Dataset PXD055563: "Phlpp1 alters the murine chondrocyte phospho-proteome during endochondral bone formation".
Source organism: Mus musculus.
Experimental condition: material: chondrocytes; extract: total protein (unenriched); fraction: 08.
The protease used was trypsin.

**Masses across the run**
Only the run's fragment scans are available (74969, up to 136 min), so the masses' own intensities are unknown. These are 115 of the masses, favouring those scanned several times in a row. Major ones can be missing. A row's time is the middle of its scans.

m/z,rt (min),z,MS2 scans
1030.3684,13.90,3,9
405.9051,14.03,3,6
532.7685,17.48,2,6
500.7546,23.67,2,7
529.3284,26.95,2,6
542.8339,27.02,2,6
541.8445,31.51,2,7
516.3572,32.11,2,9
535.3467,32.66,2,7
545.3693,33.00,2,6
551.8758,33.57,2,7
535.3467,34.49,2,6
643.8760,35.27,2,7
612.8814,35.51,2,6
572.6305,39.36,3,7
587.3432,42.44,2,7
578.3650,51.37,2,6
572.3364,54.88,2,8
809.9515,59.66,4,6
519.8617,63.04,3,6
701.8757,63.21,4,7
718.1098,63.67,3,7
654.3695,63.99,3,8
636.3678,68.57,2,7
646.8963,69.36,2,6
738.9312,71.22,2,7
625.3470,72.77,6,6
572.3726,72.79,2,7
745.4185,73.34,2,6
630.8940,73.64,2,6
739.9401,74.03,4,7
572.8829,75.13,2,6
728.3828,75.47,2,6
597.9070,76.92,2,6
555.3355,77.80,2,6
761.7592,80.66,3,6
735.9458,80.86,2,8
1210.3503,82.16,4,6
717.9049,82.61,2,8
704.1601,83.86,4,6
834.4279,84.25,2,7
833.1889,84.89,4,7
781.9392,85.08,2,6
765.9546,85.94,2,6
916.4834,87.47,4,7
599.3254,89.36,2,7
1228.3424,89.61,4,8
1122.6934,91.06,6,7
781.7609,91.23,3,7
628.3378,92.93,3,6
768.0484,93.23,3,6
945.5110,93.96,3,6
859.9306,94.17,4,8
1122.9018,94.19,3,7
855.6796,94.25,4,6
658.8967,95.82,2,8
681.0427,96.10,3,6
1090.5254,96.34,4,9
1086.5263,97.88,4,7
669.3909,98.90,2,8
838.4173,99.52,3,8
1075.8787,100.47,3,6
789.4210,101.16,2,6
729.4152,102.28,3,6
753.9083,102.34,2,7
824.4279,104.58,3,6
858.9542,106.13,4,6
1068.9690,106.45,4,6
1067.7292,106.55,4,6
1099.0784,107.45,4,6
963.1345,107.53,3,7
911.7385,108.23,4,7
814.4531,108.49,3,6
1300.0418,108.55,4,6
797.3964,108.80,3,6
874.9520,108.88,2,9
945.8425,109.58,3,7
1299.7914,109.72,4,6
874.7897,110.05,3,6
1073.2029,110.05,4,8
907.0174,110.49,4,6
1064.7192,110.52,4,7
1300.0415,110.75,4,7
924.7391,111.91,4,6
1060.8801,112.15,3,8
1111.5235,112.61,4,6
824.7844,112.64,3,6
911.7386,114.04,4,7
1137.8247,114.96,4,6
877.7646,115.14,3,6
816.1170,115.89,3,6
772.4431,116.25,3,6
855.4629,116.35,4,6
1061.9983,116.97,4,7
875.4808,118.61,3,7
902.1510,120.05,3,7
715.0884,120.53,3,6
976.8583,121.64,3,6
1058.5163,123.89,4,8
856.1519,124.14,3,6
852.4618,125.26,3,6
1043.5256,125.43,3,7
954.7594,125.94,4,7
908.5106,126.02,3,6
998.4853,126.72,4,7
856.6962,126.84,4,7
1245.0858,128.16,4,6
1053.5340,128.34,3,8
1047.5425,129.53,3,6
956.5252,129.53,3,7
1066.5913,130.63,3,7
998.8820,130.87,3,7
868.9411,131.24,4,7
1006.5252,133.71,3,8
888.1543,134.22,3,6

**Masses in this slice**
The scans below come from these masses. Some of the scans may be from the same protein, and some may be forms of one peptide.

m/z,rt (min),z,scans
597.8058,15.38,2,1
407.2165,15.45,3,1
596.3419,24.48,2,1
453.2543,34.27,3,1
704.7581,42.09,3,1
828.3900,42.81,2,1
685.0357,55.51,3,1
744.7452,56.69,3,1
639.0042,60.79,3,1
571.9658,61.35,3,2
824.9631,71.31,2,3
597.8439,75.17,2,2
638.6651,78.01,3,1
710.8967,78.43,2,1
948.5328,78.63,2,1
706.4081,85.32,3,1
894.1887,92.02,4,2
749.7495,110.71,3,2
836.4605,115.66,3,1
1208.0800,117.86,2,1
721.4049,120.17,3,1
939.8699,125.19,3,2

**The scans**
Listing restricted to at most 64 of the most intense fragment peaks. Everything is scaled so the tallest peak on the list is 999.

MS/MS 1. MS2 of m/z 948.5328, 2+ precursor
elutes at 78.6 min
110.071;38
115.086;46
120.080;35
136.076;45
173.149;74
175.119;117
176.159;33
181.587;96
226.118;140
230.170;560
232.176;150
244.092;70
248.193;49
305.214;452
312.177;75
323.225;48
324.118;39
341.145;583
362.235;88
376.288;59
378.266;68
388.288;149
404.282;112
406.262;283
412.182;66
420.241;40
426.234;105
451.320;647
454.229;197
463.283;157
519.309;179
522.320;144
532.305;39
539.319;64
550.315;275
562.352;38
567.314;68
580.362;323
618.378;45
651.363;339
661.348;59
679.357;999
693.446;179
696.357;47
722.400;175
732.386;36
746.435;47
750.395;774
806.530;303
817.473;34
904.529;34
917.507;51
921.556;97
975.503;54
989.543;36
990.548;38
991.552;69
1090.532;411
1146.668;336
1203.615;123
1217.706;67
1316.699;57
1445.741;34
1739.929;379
Possible identities: {"[TMTpro]-TGSEAPQDLLEK[TMTpro]": "very high"}
Source protein: Thimet oligopeptidase (Thop1, Q8C1A5)
Peaks accounted for: 451.320 = y(1), 580.362 = y(2), 693.446 = y(3), 806.530 = y(4), 921.556 = y(5), 1146.668 = y(7), 1217.706 = y(8), 406.262 = b(1), 463.283 = b(2), 550.315 = b(3), 679.357 = b(4), 750.395 = b(5), 975.503 = b(7), 1090.532 = b(8), 1203.615 = b(9), 1316.699 = b(10), 1445.741 = b(11), 562.352 = y(2)-H2O, 904.529 = y(5)-NH3, 532.305 = b(3)-H2O, 661.348 = b(4)-H2O, 732.386 = b(5)-H2O, 378.266 = a(1), 522.320 = a(3), 651.363 = a(4), 722.400 = a(5), 226.118 = int(PQ), 244.092 = int(QD), 341.145 = int(PQD), 412.182 = int(APQD), 454.229 = int(PQDL), 567.314 = int(PQDLL), 696.357 = int(PQDLLE), 305.214 = whole tag

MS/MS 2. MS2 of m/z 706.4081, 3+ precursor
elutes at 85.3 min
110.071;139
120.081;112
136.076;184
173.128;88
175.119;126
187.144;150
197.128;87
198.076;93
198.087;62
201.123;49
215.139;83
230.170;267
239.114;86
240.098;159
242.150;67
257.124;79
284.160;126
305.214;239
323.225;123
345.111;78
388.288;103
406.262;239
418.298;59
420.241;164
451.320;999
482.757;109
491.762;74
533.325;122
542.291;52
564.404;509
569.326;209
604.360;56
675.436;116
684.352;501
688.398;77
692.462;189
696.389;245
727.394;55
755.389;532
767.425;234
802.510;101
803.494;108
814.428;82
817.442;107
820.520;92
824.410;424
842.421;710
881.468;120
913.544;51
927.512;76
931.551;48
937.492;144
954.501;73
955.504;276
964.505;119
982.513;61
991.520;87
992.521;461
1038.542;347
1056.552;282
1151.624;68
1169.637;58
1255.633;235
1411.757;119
Possible identities: {"[TMTpro]-TYN[Deamidated]ASITLQQQLK[TMTpro]": "very high"}
Source protein: DNA topoisomerase 1 (Top1, Q04750)
Peaks accounted for: 451.320 = y(1), 564.404 = y(2), 692.462 = y(3), 820.520 = y(4), 406.262 = b(1), 569.326 = b(2), 684.352 = b(3), 755.389 = b(4), 842.421 = b(5), 955.504 = b(6), 1056.552 = b(7), 1169.637 = b(8), 675.436 = y(3)-NH3, 802.510 = y(4)-H2O, 803.494 = y(4)-NH3, 931.551 = y(5)-NH3, 824.410 = b(5)-H2O, 937.492 = b(6)-H2O, 1038.542 = b(7)-H2O, 1151.624 = b(8)-H2O, 727.394 = a(4), 814.428 = a(5), 927.512 = a(6), 173.128 = int(SI-CO), 187.144 = int(IT-CO), 197.128 = int(IT-H2O), 201.123 = int(SI), 215.139 = int(IT), 242.150 = int(LQ), 257.124 = int(QQ), 136.076 = imm(Y), 305.214 = whole tag

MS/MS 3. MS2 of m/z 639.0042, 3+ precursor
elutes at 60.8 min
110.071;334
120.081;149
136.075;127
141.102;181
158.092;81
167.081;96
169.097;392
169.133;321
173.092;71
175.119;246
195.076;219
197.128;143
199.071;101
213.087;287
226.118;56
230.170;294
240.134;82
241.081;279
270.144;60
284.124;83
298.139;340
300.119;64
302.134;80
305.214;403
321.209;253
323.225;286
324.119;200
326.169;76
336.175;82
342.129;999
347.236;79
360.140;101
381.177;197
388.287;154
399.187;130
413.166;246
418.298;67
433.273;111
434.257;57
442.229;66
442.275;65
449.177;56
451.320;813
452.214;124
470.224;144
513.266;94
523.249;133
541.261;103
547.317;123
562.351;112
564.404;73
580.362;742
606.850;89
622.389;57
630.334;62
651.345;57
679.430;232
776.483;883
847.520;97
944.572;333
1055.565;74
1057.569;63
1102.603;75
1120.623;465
Possible identities: {"[Acetyl]-SETAPAETAAPAPVEK[TMTpro]": "high"}
Source protein: Histone H1.5 (H1-5, P43276)
Peaks accounted for: 451.320 = y(1), 580.362 = y(2), 679.430 = y(3), 776.483 = y(4), 847.520 = y(5), 944.572 = y(6), 360.140 = b(3), 562.351 = y(2)-H2O, 241.081 = b(2)-H2O, 342.129 = b(3)-H2O, 413.166 = b(4)-H2O, 240.134 = int(APA), 270.144 = int(TAP), 284.124 = int(ETA-H2O), 298.139 = int(PAE), 302.134 = int(ETA), 326.169 = int(PVE), 399.187 = int(ETAP), 470.224 = int(PAETA), 541.261 = int(PAETAA), 305.214 = whole tag

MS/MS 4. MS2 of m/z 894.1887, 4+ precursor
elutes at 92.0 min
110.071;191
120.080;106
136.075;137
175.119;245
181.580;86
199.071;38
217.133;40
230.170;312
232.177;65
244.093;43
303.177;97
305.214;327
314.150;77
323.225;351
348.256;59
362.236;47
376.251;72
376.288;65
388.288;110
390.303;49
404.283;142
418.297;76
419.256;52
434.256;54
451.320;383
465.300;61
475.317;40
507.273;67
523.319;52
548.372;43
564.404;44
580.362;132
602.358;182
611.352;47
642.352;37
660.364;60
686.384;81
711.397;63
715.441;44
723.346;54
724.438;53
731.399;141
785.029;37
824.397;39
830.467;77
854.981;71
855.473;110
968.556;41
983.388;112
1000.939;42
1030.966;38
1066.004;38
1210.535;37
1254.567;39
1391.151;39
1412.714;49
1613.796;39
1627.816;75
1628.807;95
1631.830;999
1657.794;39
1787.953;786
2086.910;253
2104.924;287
Possible identities: {"[TMTpro]-SDSETQTENSDREFSSPFSAVISTSEK[TMTpro]": "high"}
Source protein: Inositol polyphosphate 1-phosphatase (Inpp1, P49442)
Peaks accounted for: 451.320 = y(1), 580.362 = y(2), 855.473 = y(5), 968.556 = y(6), 507.273 = b(2), 723.346 = b(4), 824.397 = b(5), 2104.924 = b(16), 1000.939 = b(15)-NH3(2+), 2086.910 = b(16)-H2O, 120.080 = imm(F), 305.214 = whole tag

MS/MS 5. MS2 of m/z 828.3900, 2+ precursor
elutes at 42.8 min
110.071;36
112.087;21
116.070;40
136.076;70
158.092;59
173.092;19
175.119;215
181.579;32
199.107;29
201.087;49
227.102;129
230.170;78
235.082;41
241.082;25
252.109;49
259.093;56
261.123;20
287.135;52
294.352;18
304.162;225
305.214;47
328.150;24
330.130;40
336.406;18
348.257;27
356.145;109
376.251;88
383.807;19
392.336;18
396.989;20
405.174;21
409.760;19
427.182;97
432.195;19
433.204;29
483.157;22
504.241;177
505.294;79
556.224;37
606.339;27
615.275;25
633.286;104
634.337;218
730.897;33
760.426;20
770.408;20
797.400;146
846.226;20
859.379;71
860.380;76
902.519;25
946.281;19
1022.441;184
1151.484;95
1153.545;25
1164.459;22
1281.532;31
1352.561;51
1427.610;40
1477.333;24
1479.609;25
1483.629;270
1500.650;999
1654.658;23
Possible identities: {"[TMTpro]-AEEYPEEAEER": "very high"}
Source protein: Thyroid hormone receptor-associated protein 3 (Thrap3, Q569Z6)
Peaks accounted for: 175.119 = y(1), 304.162 = y(2), 433.204 = y(3), 504.241 = y(4), 633.286 = y(5), 859.379 = y(7), 1022.441 = y(8), 1151.484 = y(9), 376.251 = b(1), 505.294 = b(2), 634.337 = b(3), 797.400 = b(4), 158.092 = y(1)-NH3, 287.135 = y(2)-NH3, 615.275 = y(5)-H2O, 348.257 = a(1), 606.339 = a(3), 330.130 = int(EEA), 356.145 = int(PEE), 427.182 = int(PEEA), 556.224 = int(PEEAE), 112.087 = imm(R-NH3), 136.076 = imm(Y), 305.214 = whole tag, 860.380 = y(7) M+1

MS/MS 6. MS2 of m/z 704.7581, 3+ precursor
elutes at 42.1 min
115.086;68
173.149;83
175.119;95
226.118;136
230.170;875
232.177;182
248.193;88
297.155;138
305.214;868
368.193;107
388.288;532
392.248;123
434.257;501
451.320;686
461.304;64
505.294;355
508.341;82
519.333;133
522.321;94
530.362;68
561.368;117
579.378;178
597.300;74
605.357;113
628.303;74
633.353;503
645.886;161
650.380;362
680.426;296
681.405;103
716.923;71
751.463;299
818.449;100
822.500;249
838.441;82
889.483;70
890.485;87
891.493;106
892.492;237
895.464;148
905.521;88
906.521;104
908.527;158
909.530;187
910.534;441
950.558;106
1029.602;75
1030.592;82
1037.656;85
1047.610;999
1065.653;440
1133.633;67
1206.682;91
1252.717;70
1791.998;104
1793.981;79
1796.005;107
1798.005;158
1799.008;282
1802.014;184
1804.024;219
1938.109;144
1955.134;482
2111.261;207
Possible identities: {"[TMTpro]-EAQK[TMTpro]PQAATQK[TMTpro]": "very high"}
Source protein: SURP and G-patch domain-containing protein 1 (Sugp1, Q8CH02)
Peaks accounted for: 451.320 = y(1), 579.378 = y(2), 680.426 = y(3), 751.463 = y(4), 822.500 = y(5), 950.558 = y(6), 1047.610 = y(7), 434.257 = b(1), 505.294 = b(2), 633.353 = b(3), 1065.653 = b(4), 645.886 = b(6)(2+), 681.405 = b(7)(2+), 716.923 = b(8)(2+), 561.368 = y(2)-H2O, 1029.602 = y(7)-H2O, 1030.592 = y(7)-NH3, 605.357 = a(3), 1037.656 = a(4), 297.155 = int(PQA), 368.193 = int(PQAA), 597.300 = int(PQAATQ), 305.214 = whole tag

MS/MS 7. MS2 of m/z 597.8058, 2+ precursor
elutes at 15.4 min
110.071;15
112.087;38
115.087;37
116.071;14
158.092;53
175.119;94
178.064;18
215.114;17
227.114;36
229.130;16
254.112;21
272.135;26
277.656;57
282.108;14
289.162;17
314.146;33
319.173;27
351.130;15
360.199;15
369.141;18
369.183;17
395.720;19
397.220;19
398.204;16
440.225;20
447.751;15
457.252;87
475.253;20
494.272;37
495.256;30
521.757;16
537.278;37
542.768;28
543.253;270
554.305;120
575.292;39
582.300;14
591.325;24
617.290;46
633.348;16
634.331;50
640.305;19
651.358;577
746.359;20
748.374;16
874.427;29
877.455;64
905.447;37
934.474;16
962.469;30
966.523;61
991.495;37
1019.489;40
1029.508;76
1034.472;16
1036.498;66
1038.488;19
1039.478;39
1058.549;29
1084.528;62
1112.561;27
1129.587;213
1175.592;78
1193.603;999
Possible identities: {"[TMTpro]-NASC[Carbamidomethyl]PAGGR as its M+1 isotope": "high"}
Source protein: Interleukin 17D (Il17d, A0A0B4J1G4)
Peaks accounted for: 175.119 = y(1), 289.162 = y(3), 360.199 = y(4), 457.252 = y(5), 229.130 = y(5)(2+), 905.447 = b(6), 962.469 = b(7), 1019.489 = b(8), 158.092 = y(1)-NH3, 215.114 = y(2)-NH3, 272.135 = y(3)-NH3, 440.225 = y(5)-NH3, 877.455 = a(6), 934.474 = a(7), 991.495 = a(8), 1193.603 = precursor, 112.087 = imm(R-NH3)

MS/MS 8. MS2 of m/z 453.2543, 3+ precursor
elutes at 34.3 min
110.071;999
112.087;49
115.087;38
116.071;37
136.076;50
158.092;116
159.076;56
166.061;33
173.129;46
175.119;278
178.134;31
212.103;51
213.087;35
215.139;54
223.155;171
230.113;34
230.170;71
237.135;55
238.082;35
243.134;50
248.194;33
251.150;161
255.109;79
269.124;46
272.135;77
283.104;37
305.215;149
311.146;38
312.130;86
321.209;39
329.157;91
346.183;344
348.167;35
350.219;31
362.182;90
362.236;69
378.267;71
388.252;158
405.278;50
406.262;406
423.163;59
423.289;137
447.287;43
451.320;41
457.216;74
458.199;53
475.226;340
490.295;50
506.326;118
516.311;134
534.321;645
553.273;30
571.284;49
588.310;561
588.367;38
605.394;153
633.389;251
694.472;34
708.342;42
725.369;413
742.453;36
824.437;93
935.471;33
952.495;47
Possible identities: {"[TMTpro]-TQVHLEGNR": "very high"}
Source protein: Protein sidekick-2 (Sdk2, Q6V4S5)
Peaks accounted for: 175.119 = y(1), 346.183 = y(3), 475.226 = y(4), 588.310 = y(5), 725.369 = y(6), 824.437 = y(7), 952.495 = y(8), 406.262 = b(1), 534.321 = b(2), 633.389 = b(3), 158.092 = y(1)-NH3, 272.135 = y(2)-NH3, 329.157 = y(3)-NH3, 457.216 = y(4)-H2O, 458.199 = y(4)-NH3, 571.284 = y(5)-NH3, 708.342 = y(6)-NH3, 935.471 = y(8)-NH3, 516.311 = b(2)-H2O, 378.267 = a(1), 506.326 = a(2), 605.394 = a(3), 215.139 = int(LE-CO), 223.155 = int(HL-CO), 237.135 = int(VH), 243.134 = int(LE), 251.150 = int(HL), 350.219 = int(VHL), 110.071 = imm(H), 112.087 = imm(R-NH3), 305.215 = whole tag

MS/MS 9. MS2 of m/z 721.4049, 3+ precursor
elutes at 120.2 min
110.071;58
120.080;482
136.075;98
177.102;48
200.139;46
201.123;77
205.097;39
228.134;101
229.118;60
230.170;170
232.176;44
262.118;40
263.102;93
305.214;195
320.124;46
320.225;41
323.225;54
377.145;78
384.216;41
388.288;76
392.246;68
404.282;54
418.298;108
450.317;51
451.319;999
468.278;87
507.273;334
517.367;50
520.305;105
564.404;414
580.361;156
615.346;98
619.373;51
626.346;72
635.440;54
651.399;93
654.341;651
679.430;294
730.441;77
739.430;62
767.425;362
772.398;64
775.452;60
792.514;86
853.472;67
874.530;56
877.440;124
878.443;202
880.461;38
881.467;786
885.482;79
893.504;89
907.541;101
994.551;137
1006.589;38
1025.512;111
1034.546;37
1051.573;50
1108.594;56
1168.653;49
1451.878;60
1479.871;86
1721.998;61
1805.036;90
Possible identities: {"[TMTpro]-SDFINIGGFDLDIK[TMTpro]": "very high"}
Source protein: Chondroitin sulfate N-acetylgalactosaminyltransferase 1 (Csgalnact1, Q8BJQ9)
Peaks accounted for: 451.319 = y(1), 564.404 = y(2), 679.430 = y(3), 792.514 = y(4), 907.541 = y(5), 1168.653 = y(8), 392.246 = b(1), 507.273 = b(2), 654.341 = b(3), 767.425 = b(4), 881.467 = b(5), 994.551 = b(6), 1051.573 = b(7), 1108.594 = b(8), 1034.546 = b(7)-NH3, 626.346 = a(3), 739.430 = a(4), 853.472 = a(5), 177.102 = int(GF-CO), 200.139 = int(IN-CO), 201.123 = int(DL-CO), 205.097 = int(GF), 228.134 = int(IN), 229.118 = int(DL), 262.118 = int(GGF), 263.102 = int(DF), 320.124 = int(GFD), 377.145 = int(GGFD), 120.080 = imm(F), 305.214 = whole tag

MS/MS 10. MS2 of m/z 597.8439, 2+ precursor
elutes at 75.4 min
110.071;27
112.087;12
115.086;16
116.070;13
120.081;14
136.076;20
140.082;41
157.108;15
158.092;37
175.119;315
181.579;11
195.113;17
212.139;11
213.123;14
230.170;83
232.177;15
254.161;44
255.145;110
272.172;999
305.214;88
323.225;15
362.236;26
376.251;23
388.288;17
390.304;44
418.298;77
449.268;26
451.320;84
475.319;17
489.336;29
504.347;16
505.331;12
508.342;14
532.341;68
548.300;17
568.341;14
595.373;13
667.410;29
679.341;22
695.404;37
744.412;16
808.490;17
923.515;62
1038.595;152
Possible identities: {"[TMTpro]-LNYLDPR": "moderate"}
Source protein: DNA topoisomerase 1 (Top1, Q04750) (or a close relative), if the peptide is right
Peaks accounted for: 175.119 = y(1), 272.172 = y(2), 418.298 = b(1), 532.341 = b(2), 695.404 = b(3), 808.490 = b(4), 923.515 = b(5), 157.108 = y(1)-H2O, 158.092 = y(1)-NH3, 254.161 = y(2)-H2O, 255.145 = y(2)-NH3, 390.304 = a(1), 504.347 = a(2), 667.410 = a(3), 112.087 = imm(R-NH3), 136.076 = imm(Y), 305.214 = whole tag

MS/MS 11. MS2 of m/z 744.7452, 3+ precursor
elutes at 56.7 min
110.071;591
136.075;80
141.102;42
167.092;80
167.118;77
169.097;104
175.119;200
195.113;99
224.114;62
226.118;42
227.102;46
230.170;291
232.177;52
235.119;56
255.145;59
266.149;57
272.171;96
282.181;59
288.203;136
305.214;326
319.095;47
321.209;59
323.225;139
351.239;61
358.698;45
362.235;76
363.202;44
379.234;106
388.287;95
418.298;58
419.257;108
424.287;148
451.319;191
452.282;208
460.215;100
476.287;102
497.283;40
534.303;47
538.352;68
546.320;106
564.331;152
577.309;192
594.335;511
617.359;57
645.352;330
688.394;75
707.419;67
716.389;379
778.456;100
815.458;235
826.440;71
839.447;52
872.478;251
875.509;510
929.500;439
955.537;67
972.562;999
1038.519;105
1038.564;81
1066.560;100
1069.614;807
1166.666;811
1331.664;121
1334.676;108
Possible identities: {"[TMTpro]-GGPEAVGGHPPPPALPPQPR": "very high"}
Source protein: SH3 domain-binding protein 1 (Sh3bp1, P55194)
Peaks accounted for: 175.119 = y(1), 272.171 = y(2), 497.283 = y(4), 594.335 = y(5), 707.419 = y(6), 778.456 = y(7), 875.509 = y(8), 972.562 = y(9), 1069.614 = y(10), 1166.666 = y(11), 362.235 = b(1), 419.257 = b(2), 645.352 = b(4), 716.389 = b(5), 815.458 = b(6), 872.478 = b(7), 929.500 = b(8), 1066.560 = b(9), 255.145 = y(2)-NH3, 577.309 = y(5)-NH3, 955.537 = y(9)-NH3, 617.359 = a(4), 688.394 = a(5), 1038.564 = a(9), 141.102 = int(PA-CO), 167.118 = int(PP-CO), 169.097 = int(PA), 195.113 = int(PP), 226.118 = int(PQ), 227.102 = int(PE), 235.119 = int(HP), 266.149 = int(PPA), 282.181 = int(PAL), 363.202 = int(PPPA), 379.234 = int(PPAL), 476.287 = int(PPPAL), 110.071 = imm(H), 305.214 = whole tag

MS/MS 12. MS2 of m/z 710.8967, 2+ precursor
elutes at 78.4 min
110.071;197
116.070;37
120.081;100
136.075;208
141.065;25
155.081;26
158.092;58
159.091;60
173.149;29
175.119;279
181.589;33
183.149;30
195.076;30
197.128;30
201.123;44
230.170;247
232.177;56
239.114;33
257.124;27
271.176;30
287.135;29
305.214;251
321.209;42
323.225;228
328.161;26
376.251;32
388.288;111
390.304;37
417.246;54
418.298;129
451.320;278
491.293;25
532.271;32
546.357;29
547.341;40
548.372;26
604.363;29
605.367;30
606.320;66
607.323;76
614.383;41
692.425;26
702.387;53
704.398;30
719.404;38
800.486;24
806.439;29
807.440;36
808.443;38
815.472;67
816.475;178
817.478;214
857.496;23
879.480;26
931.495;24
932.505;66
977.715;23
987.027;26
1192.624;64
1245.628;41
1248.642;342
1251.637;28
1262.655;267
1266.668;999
Possible identities: {"[TMTpro]-WDLSAQQIR": "moderate"}
Source protein: Thimet oligopeptidase (Thop1, Q8C1A5), if the peptide is right
Peaks accounted for: 175.119 = y(1), 702.387 = y(6), 815.472 = y(7), 491.293 = b(1), 606.320 = b(2), 719.404 = b(3), 806.439 = b(4), 158.092 = y(1)-NH3, 271.176 = y(2)-NH3, 159.091 = imm(W), 305.214 = whole tag

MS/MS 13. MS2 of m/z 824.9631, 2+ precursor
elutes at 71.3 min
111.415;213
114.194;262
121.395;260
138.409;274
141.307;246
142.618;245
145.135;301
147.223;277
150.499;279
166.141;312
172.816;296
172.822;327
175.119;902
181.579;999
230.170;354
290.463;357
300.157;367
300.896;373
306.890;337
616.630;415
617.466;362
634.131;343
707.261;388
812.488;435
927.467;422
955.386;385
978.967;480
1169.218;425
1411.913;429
Possible identities: none found

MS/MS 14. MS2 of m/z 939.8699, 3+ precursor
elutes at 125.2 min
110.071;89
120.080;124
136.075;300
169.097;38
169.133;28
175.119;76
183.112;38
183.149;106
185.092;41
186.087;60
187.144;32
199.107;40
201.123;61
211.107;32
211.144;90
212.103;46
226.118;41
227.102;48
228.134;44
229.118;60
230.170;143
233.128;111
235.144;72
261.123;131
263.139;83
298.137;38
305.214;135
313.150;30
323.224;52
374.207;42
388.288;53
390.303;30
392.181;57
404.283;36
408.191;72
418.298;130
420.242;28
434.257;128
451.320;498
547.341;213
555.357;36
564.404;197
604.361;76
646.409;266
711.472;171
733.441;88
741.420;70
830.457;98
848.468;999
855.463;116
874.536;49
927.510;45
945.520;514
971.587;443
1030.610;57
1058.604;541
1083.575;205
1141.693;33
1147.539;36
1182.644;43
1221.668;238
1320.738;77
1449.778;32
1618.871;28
Possible identities: {"[TMTpro]-EIVSDPIYVEVQGLPYFIK[TMTpro]": "very high"}
Source protein: Tyrosine-protein kinase Mer (Mertk, Q60805)
Peaks accounted for: 451.320 = y(1), 564.404 = y(2), 711.472 = y(3), 874.536 = y(4), 971.587 = y(5), 1141.693 = y(7), 434.257 = b(1), 547.341 = b(2), 646.409 = b(3), 733.441 = b(4), 848.468 = b(5), 945.520 = b(6), 1058.604 = b(7), 1221.668 = b(8), 1320.738 = b(9), 1449.778 = b(10), 830.457 = b(5)-H2O, 927.510 = b(6)-H2O, 1030.610 = a(7), 183.149 = int(PI-CO), 186.087 = int(QG), 201.123 = int(VE-CO), 211.107 = int(VE-H2O), 211.144 = int(PI), 228.134 = int(VQ), 229.118 = int(VE), 233.128 = int(PY-CO), 235.144 = int(YV-CO), 261.123 = int(PY), 263.139 = int(YV), 374.207 = int(PIY), 392.181 = int(YVE), 408.191 = int(PYF), 120.080 = imm(F), 136.075 = imm(Y), 305.214 = whole tag

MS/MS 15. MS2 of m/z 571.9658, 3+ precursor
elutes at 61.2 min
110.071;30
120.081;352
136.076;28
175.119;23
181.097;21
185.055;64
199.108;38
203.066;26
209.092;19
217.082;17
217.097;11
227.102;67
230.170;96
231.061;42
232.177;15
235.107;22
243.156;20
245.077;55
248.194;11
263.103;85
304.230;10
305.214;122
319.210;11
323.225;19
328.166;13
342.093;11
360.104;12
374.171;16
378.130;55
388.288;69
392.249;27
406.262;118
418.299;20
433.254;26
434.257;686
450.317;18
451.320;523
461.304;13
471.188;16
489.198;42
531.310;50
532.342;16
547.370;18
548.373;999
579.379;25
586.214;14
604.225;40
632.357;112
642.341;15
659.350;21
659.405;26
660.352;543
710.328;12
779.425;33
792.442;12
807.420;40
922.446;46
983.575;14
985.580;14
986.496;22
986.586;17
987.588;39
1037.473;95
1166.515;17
Possible identities: {"[TMTpro]-EPEFDDEPK[TMTpro]": "very high"}
Source protein: Thyroid hormone receptor-associated protein 3 (Thrap3, Q569Z6)
Peaks accounted for: 451.320 = y(1), 548.373 = y(2), 792.442 = y(4), 434.257 = b(1), 531.310 = b(2), 660.352 = b(3), 807.420 = b(4), 922.446 = b(5), 1037.473 = b(6), 1166.515 = b(7), 659.405 = y(3)-H2O, 642.341 = b(3)-H2O, 406.262 = a(1), 632.357 = a(3), 779.425 = a(4), 199.108 = int(PE-CO), 203.066 = int(DD-CO), 209.092 = int(PE-H2O), 217.082 = int(DE-CO), 227.102 = int(PE), 231.061 = int(DD), 235.107 = int(FD-CO), 245.077 = int(DE), 263.103 = int(FD), 342.093 = int(DDE-H2O), 360.104 = int(DDE), 374.171 = int(PEF), 378.130 = int(FDD), 489.198 = int(PEFD), 604.225 = int(PEFDD), 120.081 = imm(F), 305.214 = whole tag

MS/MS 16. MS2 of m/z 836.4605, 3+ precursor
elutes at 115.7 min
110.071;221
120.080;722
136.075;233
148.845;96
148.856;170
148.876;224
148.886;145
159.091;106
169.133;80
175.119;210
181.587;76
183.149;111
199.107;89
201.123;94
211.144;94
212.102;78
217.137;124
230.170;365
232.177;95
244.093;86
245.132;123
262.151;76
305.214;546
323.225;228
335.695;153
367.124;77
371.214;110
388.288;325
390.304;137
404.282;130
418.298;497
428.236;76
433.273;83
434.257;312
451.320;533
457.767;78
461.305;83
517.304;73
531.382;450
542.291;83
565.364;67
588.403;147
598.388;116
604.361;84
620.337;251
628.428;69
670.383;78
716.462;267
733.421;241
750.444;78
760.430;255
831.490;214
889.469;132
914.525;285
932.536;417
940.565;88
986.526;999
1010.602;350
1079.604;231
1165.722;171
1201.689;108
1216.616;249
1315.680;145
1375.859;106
Possible identities: {"[TMTpro]-LLGQDTFLVTEPEAGGLLSSR": "very high"}
Source protein: Rho guanine nucleotide exchange factor 25 (Arhgef25, Q9CWR0)
Peaks accounted for: 175.119 = y(1), 262.151 = y(2), 760.430 = y(8), 889.469 = y(9), 986.526 = y(10), 1216.616 = y(12), 1315.680 = y(13), 418.298 = b(1), 531.382 = b(2), 588.403 = b(3), 716.462 = b(4), 831.490 = b(5), 932.536 = b(6), 1079.604 = b(7), 914.525 = b(6)-H2O, 390.304 = a(1), 201.123 = int(VT), 244.093 = int(QD), 120.080 = imm(F), 305.214 = whole tag

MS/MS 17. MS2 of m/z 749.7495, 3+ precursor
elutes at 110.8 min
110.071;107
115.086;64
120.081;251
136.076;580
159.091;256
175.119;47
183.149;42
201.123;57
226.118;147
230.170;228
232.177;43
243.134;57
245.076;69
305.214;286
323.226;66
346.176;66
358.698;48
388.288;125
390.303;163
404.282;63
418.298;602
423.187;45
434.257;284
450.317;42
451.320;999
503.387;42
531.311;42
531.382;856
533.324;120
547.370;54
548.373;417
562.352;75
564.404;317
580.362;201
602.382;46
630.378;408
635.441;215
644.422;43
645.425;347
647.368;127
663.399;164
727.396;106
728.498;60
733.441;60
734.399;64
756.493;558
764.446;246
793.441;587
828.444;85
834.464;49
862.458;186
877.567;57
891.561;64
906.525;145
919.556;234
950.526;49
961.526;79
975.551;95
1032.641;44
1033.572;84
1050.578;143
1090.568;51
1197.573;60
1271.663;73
Possible identities: {"[TMTpro]-ILPQYLSNWTM[Oxidation]EK[TMTpro]": "very high"}
Source protein: Apoptosis-inducing factor 1, mitochondrial (Aifm1, Q9Z0X1)
Peaks accounted for: 451.320 = y(1), 580.362 = y(2), 727.396 = y(3), 828.444 = y(4), 418.298 = b(1), 531.382 = b(2), 756.493 = b(4), 919.556 = b(5), 1032.641 = b(6), 562.352 = y(2)-H2O, 663.399 = y(3)-CH4SO, 764.446 = y(4)-CH4SO, 950.526 = y(5)-CH4SO, 390.303 = a(1), 503.387 = a(2), 728.498 = a(4), 891.561 = a(5), 201.123 = int(LS), 226.118 = int(PQ), 136.076 = imm(Y), 159.091 = imm(W), 305.214 = whole tag
Likely interfering peptide: [TMTpro]-EPVYLSGYGVELAIK[TMTpro]/3 at m/z 749.44, with 531.311 = b(2), 564.404 = y(2), 630.378 = b(3), 635.441 = y(3), 793.441 = b(4), 877.567 = y(5), 906.525 = b(5), 1050.578 = b(7)

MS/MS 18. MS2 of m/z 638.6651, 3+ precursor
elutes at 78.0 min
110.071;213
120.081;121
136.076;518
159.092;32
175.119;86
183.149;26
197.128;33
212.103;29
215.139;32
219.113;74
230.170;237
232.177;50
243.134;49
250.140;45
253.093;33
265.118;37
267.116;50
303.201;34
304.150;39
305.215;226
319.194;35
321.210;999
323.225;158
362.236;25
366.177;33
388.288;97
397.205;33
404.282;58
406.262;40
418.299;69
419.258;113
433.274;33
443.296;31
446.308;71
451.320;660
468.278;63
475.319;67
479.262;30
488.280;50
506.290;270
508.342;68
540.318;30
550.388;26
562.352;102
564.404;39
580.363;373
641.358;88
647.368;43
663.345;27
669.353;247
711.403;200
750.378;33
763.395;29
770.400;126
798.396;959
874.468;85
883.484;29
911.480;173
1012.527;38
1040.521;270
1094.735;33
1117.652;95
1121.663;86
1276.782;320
Possible identities: {"[TMTpro]-NSYEIEYMEK[TMTpro]": "very high"}
Source protein: Isoform 3 of Transforming acidic coiled-coil-containing protein 2 (Tacc2, Q9JJG0-3) (or a close relative)
Peaks accounted for: 451.320 = y(1), 580.363 = y(2), 711.403 = y(3), 874.468 = y(4), 419.258 = b(1), 506.290 = b(2), 669.353 = b(3), 798.396 = b(4), 911.480 = b(5), 1040.521 = b(6), 562.352 = y(2)-H2O, 488.280 = b(2)-H2O, 641.358 = a(3), 770.400 = a(4), 883.484 = a(5), 1012.527 = a(6), 215.139 = int(EI-CO), 243.134 = int(EI), 136.076 = imm(Y), 305.215 = whole tag

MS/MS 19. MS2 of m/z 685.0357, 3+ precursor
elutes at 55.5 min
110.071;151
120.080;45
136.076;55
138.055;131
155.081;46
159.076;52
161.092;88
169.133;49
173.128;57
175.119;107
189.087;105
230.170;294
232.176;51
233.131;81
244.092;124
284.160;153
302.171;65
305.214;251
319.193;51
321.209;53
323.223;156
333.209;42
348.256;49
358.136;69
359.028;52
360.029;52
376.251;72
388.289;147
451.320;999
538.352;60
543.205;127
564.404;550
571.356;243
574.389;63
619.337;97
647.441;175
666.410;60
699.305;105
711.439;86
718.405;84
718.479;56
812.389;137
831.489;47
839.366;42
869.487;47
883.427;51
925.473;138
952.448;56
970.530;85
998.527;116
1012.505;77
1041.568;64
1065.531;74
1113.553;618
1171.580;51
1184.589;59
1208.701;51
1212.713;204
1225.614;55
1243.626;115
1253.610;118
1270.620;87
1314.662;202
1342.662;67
Possible identities: {"TSILRPGGSEDASAM[Oxidation]LK[TMTpro]": "very high"}
Source protein: Thimet oligopeptidase (Thop1, Q8C1A5)
Peaks accounted for: 451.320 = y(1), 564.404 = y(2), 711.439 = y(3), 189.087 = b(2), 302.171 = b(3), 571.356 = b(5), 869.487 = b(9), 998.527 = b(10), 1113.553 = b(11), 1184.589 = b(12), 1342.662 = b(14), 647.441 = y(3)-CH4SO, 718.479 = y(4)-CH4SO, 284.160 = b(3)-H2O, 1253.610 = b(13)-H2O, 161.092 = a(2), 970.530 = a(10), 1314.662 = a(14), 155.081 = int(PG), 159.076 = int(AS), 543.205 = int(PGGSED), 305.214 = whole tag

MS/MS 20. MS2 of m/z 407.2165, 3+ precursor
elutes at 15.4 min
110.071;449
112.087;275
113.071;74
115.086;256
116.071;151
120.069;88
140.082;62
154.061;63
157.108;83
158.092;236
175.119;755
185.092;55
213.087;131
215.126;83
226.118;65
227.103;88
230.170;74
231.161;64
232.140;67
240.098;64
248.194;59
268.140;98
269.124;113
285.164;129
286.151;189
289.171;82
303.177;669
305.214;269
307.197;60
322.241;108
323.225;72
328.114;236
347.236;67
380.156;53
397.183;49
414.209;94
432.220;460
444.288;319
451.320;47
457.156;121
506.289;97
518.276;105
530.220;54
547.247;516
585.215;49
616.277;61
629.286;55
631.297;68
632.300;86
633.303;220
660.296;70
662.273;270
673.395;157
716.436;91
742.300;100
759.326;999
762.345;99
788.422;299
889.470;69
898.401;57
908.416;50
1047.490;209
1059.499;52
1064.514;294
Possible identities: {"[TMTpro]-RPDDEQR": "very high"}
Source protein: RAB11-binding protein RELCH (Relch, Q148V7)
Peaks accounted for: 175.119 = y(1), 303.177 = y(2), 432.220 = y(3), 547.247 = y(4), 662.273 = y(5), 759.326 = y(6), 231.161 = b(1)(2+), 673.395 = b(3), 788.422 = b(4), 157.108 = y(1)-H2O, 158.092 = y(1)-NH3, 286.151 = y(2)-NH3, 414.209 = y(3)-H2O, 530.220 = y(4)-NH3, 742.300 = y(6)-NH3, 185.092 = int(PD-CO), 213.087 = int(PD), 328.114 = int(PDD), 457.156 = int(PDDE), 585.215 = int(PDDEQ), 112.087 = imm(R-NH3), 305.214 = whole tag

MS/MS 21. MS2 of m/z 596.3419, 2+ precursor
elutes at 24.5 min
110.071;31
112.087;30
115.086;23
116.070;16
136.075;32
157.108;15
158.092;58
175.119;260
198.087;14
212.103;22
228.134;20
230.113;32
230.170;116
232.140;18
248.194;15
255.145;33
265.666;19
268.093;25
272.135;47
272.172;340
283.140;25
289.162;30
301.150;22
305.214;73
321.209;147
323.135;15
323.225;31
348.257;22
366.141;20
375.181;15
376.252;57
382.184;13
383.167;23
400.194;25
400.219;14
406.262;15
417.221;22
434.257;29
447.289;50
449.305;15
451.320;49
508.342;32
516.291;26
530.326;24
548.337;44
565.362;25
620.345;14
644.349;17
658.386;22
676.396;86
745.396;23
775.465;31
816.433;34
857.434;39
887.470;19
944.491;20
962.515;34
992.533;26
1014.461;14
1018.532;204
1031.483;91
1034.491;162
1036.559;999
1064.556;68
Possible identities: {"[TMTpro]-AATQVQNR": "very high"}
Source protein: E3 ubiquitin-protein ligase TRIM33 (Trim33, Q99PP7)
Peaks accounted for: 175.119 = y(1), 289.162 = y(2), 417.221 = y(3), 516.291 = y(4), 644.349 = y(5), 745.396 = y(6), 816.433 = y(7), 376.252 = b(1), 447.289 = b(2), 548.337 = b(3), 676.396 = b(4), 775.465 = b(5), 157.108 = y(1)-H2O, 158.092 = y(1)-NH3, 272.135 = y(2)-NH3, 400.194 = y(3)-NH3, 530.326 = b(3)-H2O, 658.386 = b(4)-H2O, 348.257 = a(1), 283.140 = int(ATQ-H2O), 301.150 = int(ATQ), 400.219 = int(ATQV), 112.087 = imm(R-NH3), 305.214 = whole tag

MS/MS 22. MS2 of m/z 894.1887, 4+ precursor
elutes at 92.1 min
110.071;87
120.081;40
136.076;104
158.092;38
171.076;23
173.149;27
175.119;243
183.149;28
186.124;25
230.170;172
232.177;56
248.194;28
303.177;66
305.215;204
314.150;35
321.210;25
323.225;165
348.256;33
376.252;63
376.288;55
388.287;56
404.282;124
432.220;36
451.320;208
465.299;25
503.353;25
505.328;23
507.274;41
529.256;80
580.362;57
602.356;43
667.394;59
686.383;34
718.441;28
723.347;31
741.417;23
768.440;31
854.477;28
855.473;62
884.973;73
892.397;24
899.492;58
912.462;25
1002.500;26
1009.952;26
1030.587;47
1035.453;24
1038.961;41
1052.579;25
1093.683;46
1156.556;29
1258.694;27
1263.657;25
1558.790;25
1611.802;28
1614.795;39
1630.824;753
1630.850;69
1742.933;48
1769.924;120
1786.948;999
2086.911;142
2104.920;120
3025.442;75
Same precursor as scan 4 and at about the same time. The peaks in common include scan 4's b(2), b(4), b(16), y(1), y(2) and y(5).
Possible identities: {"[TMTpro]-SDSETQTENSDREFSSPFSAVISTSEK[TMTpro]": "high"}
Source protein: Inositol polyphosphate 1-phosphatase (Inpp1, P49442)
Peaks accounted for: 451.320 = y(1), 580.362 = y(2), 667.394 = y(3), 768.440 = y(4), 855.473 = y(5), 507.274 = b(2), 723.347 = b(4), 892.397 = b(13)(2+), 2104.920 = b(16), 2086.911 = b(16)-H2O, 120.081 = imm(F), 305.215 = whole tag

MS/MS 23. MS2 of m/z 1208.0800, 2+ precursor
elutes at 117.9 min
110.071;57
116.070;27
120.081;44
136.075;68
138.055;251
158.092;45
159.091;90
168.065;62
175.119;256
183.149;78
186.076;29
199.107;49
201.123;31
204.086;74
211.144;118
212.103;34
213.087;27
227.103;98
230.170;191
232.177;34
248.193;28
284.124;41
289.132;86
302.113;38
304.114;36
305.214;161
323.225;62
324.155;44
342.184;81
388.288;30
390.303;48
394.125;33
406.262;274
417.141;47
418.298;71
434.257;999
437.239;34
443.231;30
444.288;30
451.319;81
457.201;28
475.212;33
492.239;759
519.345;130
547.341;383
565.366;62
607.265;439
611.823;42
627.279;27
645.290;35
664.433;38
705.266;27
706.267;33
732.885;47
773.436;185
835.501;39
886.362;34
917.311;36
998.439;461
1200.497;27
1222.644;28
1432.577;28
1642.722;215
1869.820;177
Possible identities: {"[TMTpro]-ELPEPLMTSDLYDDWMR": "very high"}
Source protein: SH3 domain-binding protein 1 (Sh3bp1, P55194)
Peaks accounted for: 175.119 = y(1), 492.239 = y(3), 607.265 = y(4), 998.439 = y(7), 1200.497 = y(9), 1432.577 = y(11), 1642.722 = y(13), 434.257 = b(1), 547.341 = b(2), 773.436 = b(4), 158.092 = y(1)-NH3, 289.132 = y(2)-NH3, 475.212 = y(3)-NH3, 705.266 = y(5)-NH3, 406.262 = a(1), 519.345 = a(2), 183.149 = int(LP-CO), 199.107 = int(PE-CO), 211.144 = int(LP), 227.103 = int(PE), 302.113 = int(DW), 304.114 = int(TSD), 324.155 = int(PEP), 342.184 = int(PLM), 394.125 = int(YDD), 417.141 = int(DDW), 437.239 = int(LPEP), 443.231 = int(PLMT), 645.290 = int(PLMTSD), 136.075 = imm(Y), 159.091 = imm(W), 305.214 = whole tag

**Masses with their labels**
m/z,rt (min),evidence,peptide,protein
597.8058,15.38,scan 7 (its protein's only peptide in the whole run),[TMTpro]-NASC[Carbamidomethyl]PAGGR as its M+1 isotope,Il17d (rests on one peptide)
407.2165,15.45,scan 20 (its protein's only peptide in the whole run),[TMTpro]-RPDDEQR,Relch (rests on one peptide)
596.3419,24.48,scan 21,[TMTpro]-AATQVQNR,Trim33
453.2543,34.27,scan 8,[TMTpro]-TQVHLEGNR,Sdk2
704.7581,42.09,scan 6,[TMTpro]-EAQK[TMTpro]PQAATQK[TMTpro],Sugp1
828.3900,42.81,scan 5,[TMTpro]-AEEYPEEAEER,Thrap3
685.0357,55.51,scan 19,TSILRPGGSEDASAM[Oxidation]LK[TMTpro],Thop1
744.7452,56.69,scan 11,[TMTpro]-GGPEAVGGHPPPPALPPQPR,Sh3bp1
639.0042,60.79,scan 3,[Acetyl]-SETAPAETAAPAPVEK[TMTpro],H1-5
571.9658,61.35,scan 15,[TMTpro]-EPEFDDEPK[TMTpro],Thrap3
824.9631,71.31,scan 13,unassigned,-
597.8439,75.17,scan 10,[TMTpro]-LNYLDPR (uncertain),"Top1 (or a close relative), if the peptide is right"
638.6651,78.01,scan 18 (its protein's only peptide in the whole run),[TMTpro]-NSYEIEYMEK[TMTpro],Tacc2 (or a close relative) (rests on one peptide)
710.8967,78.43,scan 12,[TMTpro]-WDLSAQQIR (uncertain),"Thop1, if the peptide is right"
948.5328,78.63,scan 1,[TMTpro]-TGSEAPQDLLEK[TMTpro],Thop1
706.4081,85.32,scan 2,[TMTpro]-TYN[Deamidated]ASITLQQQLK[TMTpro],Top1
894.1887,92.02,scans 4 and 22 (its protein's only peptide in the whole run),[TMTpro]-SDSETQTENSDREFSSPFSAVISTSEK[TMTpro],Inpp1 (rests on one peptide)
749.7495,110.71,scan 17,[TMTpro]-ILPQYLSNWTM[Oxidation]EK[TMTpro],Aifm1
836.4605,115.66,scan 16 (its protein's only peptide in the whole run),[TMTpro]-LLGQDTFLVTEPEAGGLLSSR,Arhgef25 (rests on one peptide)
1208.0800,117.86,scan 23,[TMTpro]-ELPEPLMTSDLYDDWMR,Sh3bp1
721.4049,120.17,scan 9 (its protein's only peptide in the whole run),[TMTpro]-SDFINIGGFDLDIK[TMTpro],Csgalnact1 (rests on one peptide)
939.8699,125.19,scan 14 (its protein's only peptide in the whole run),[TMTpro]-EIVSDPIYVEVQGLPYFIK[TMTpro],Mertk (rests on one peptide)

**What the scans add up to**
- Scans 1 and 19: 2 peptides of Thimet oligopeptidase (Thop1, Q8C1A5). These scans cover residues 527-538 and 643-659 of its 687 residues. Scan 12 may belong here too.
- Scans 5 and 15: 2 peptides of Thyroid hormone receptor-associated protein 3 (Thrap3, Q569Z6). These scans cover residues 440-448 and 789-799 of its 951 residues.
- Scans 11 and 23: 2 peptides of SH3 domain-binding protein 1 (Sh3bp1, P55194). These scans cover residues 354-370 and 652-671 of its 680 residues.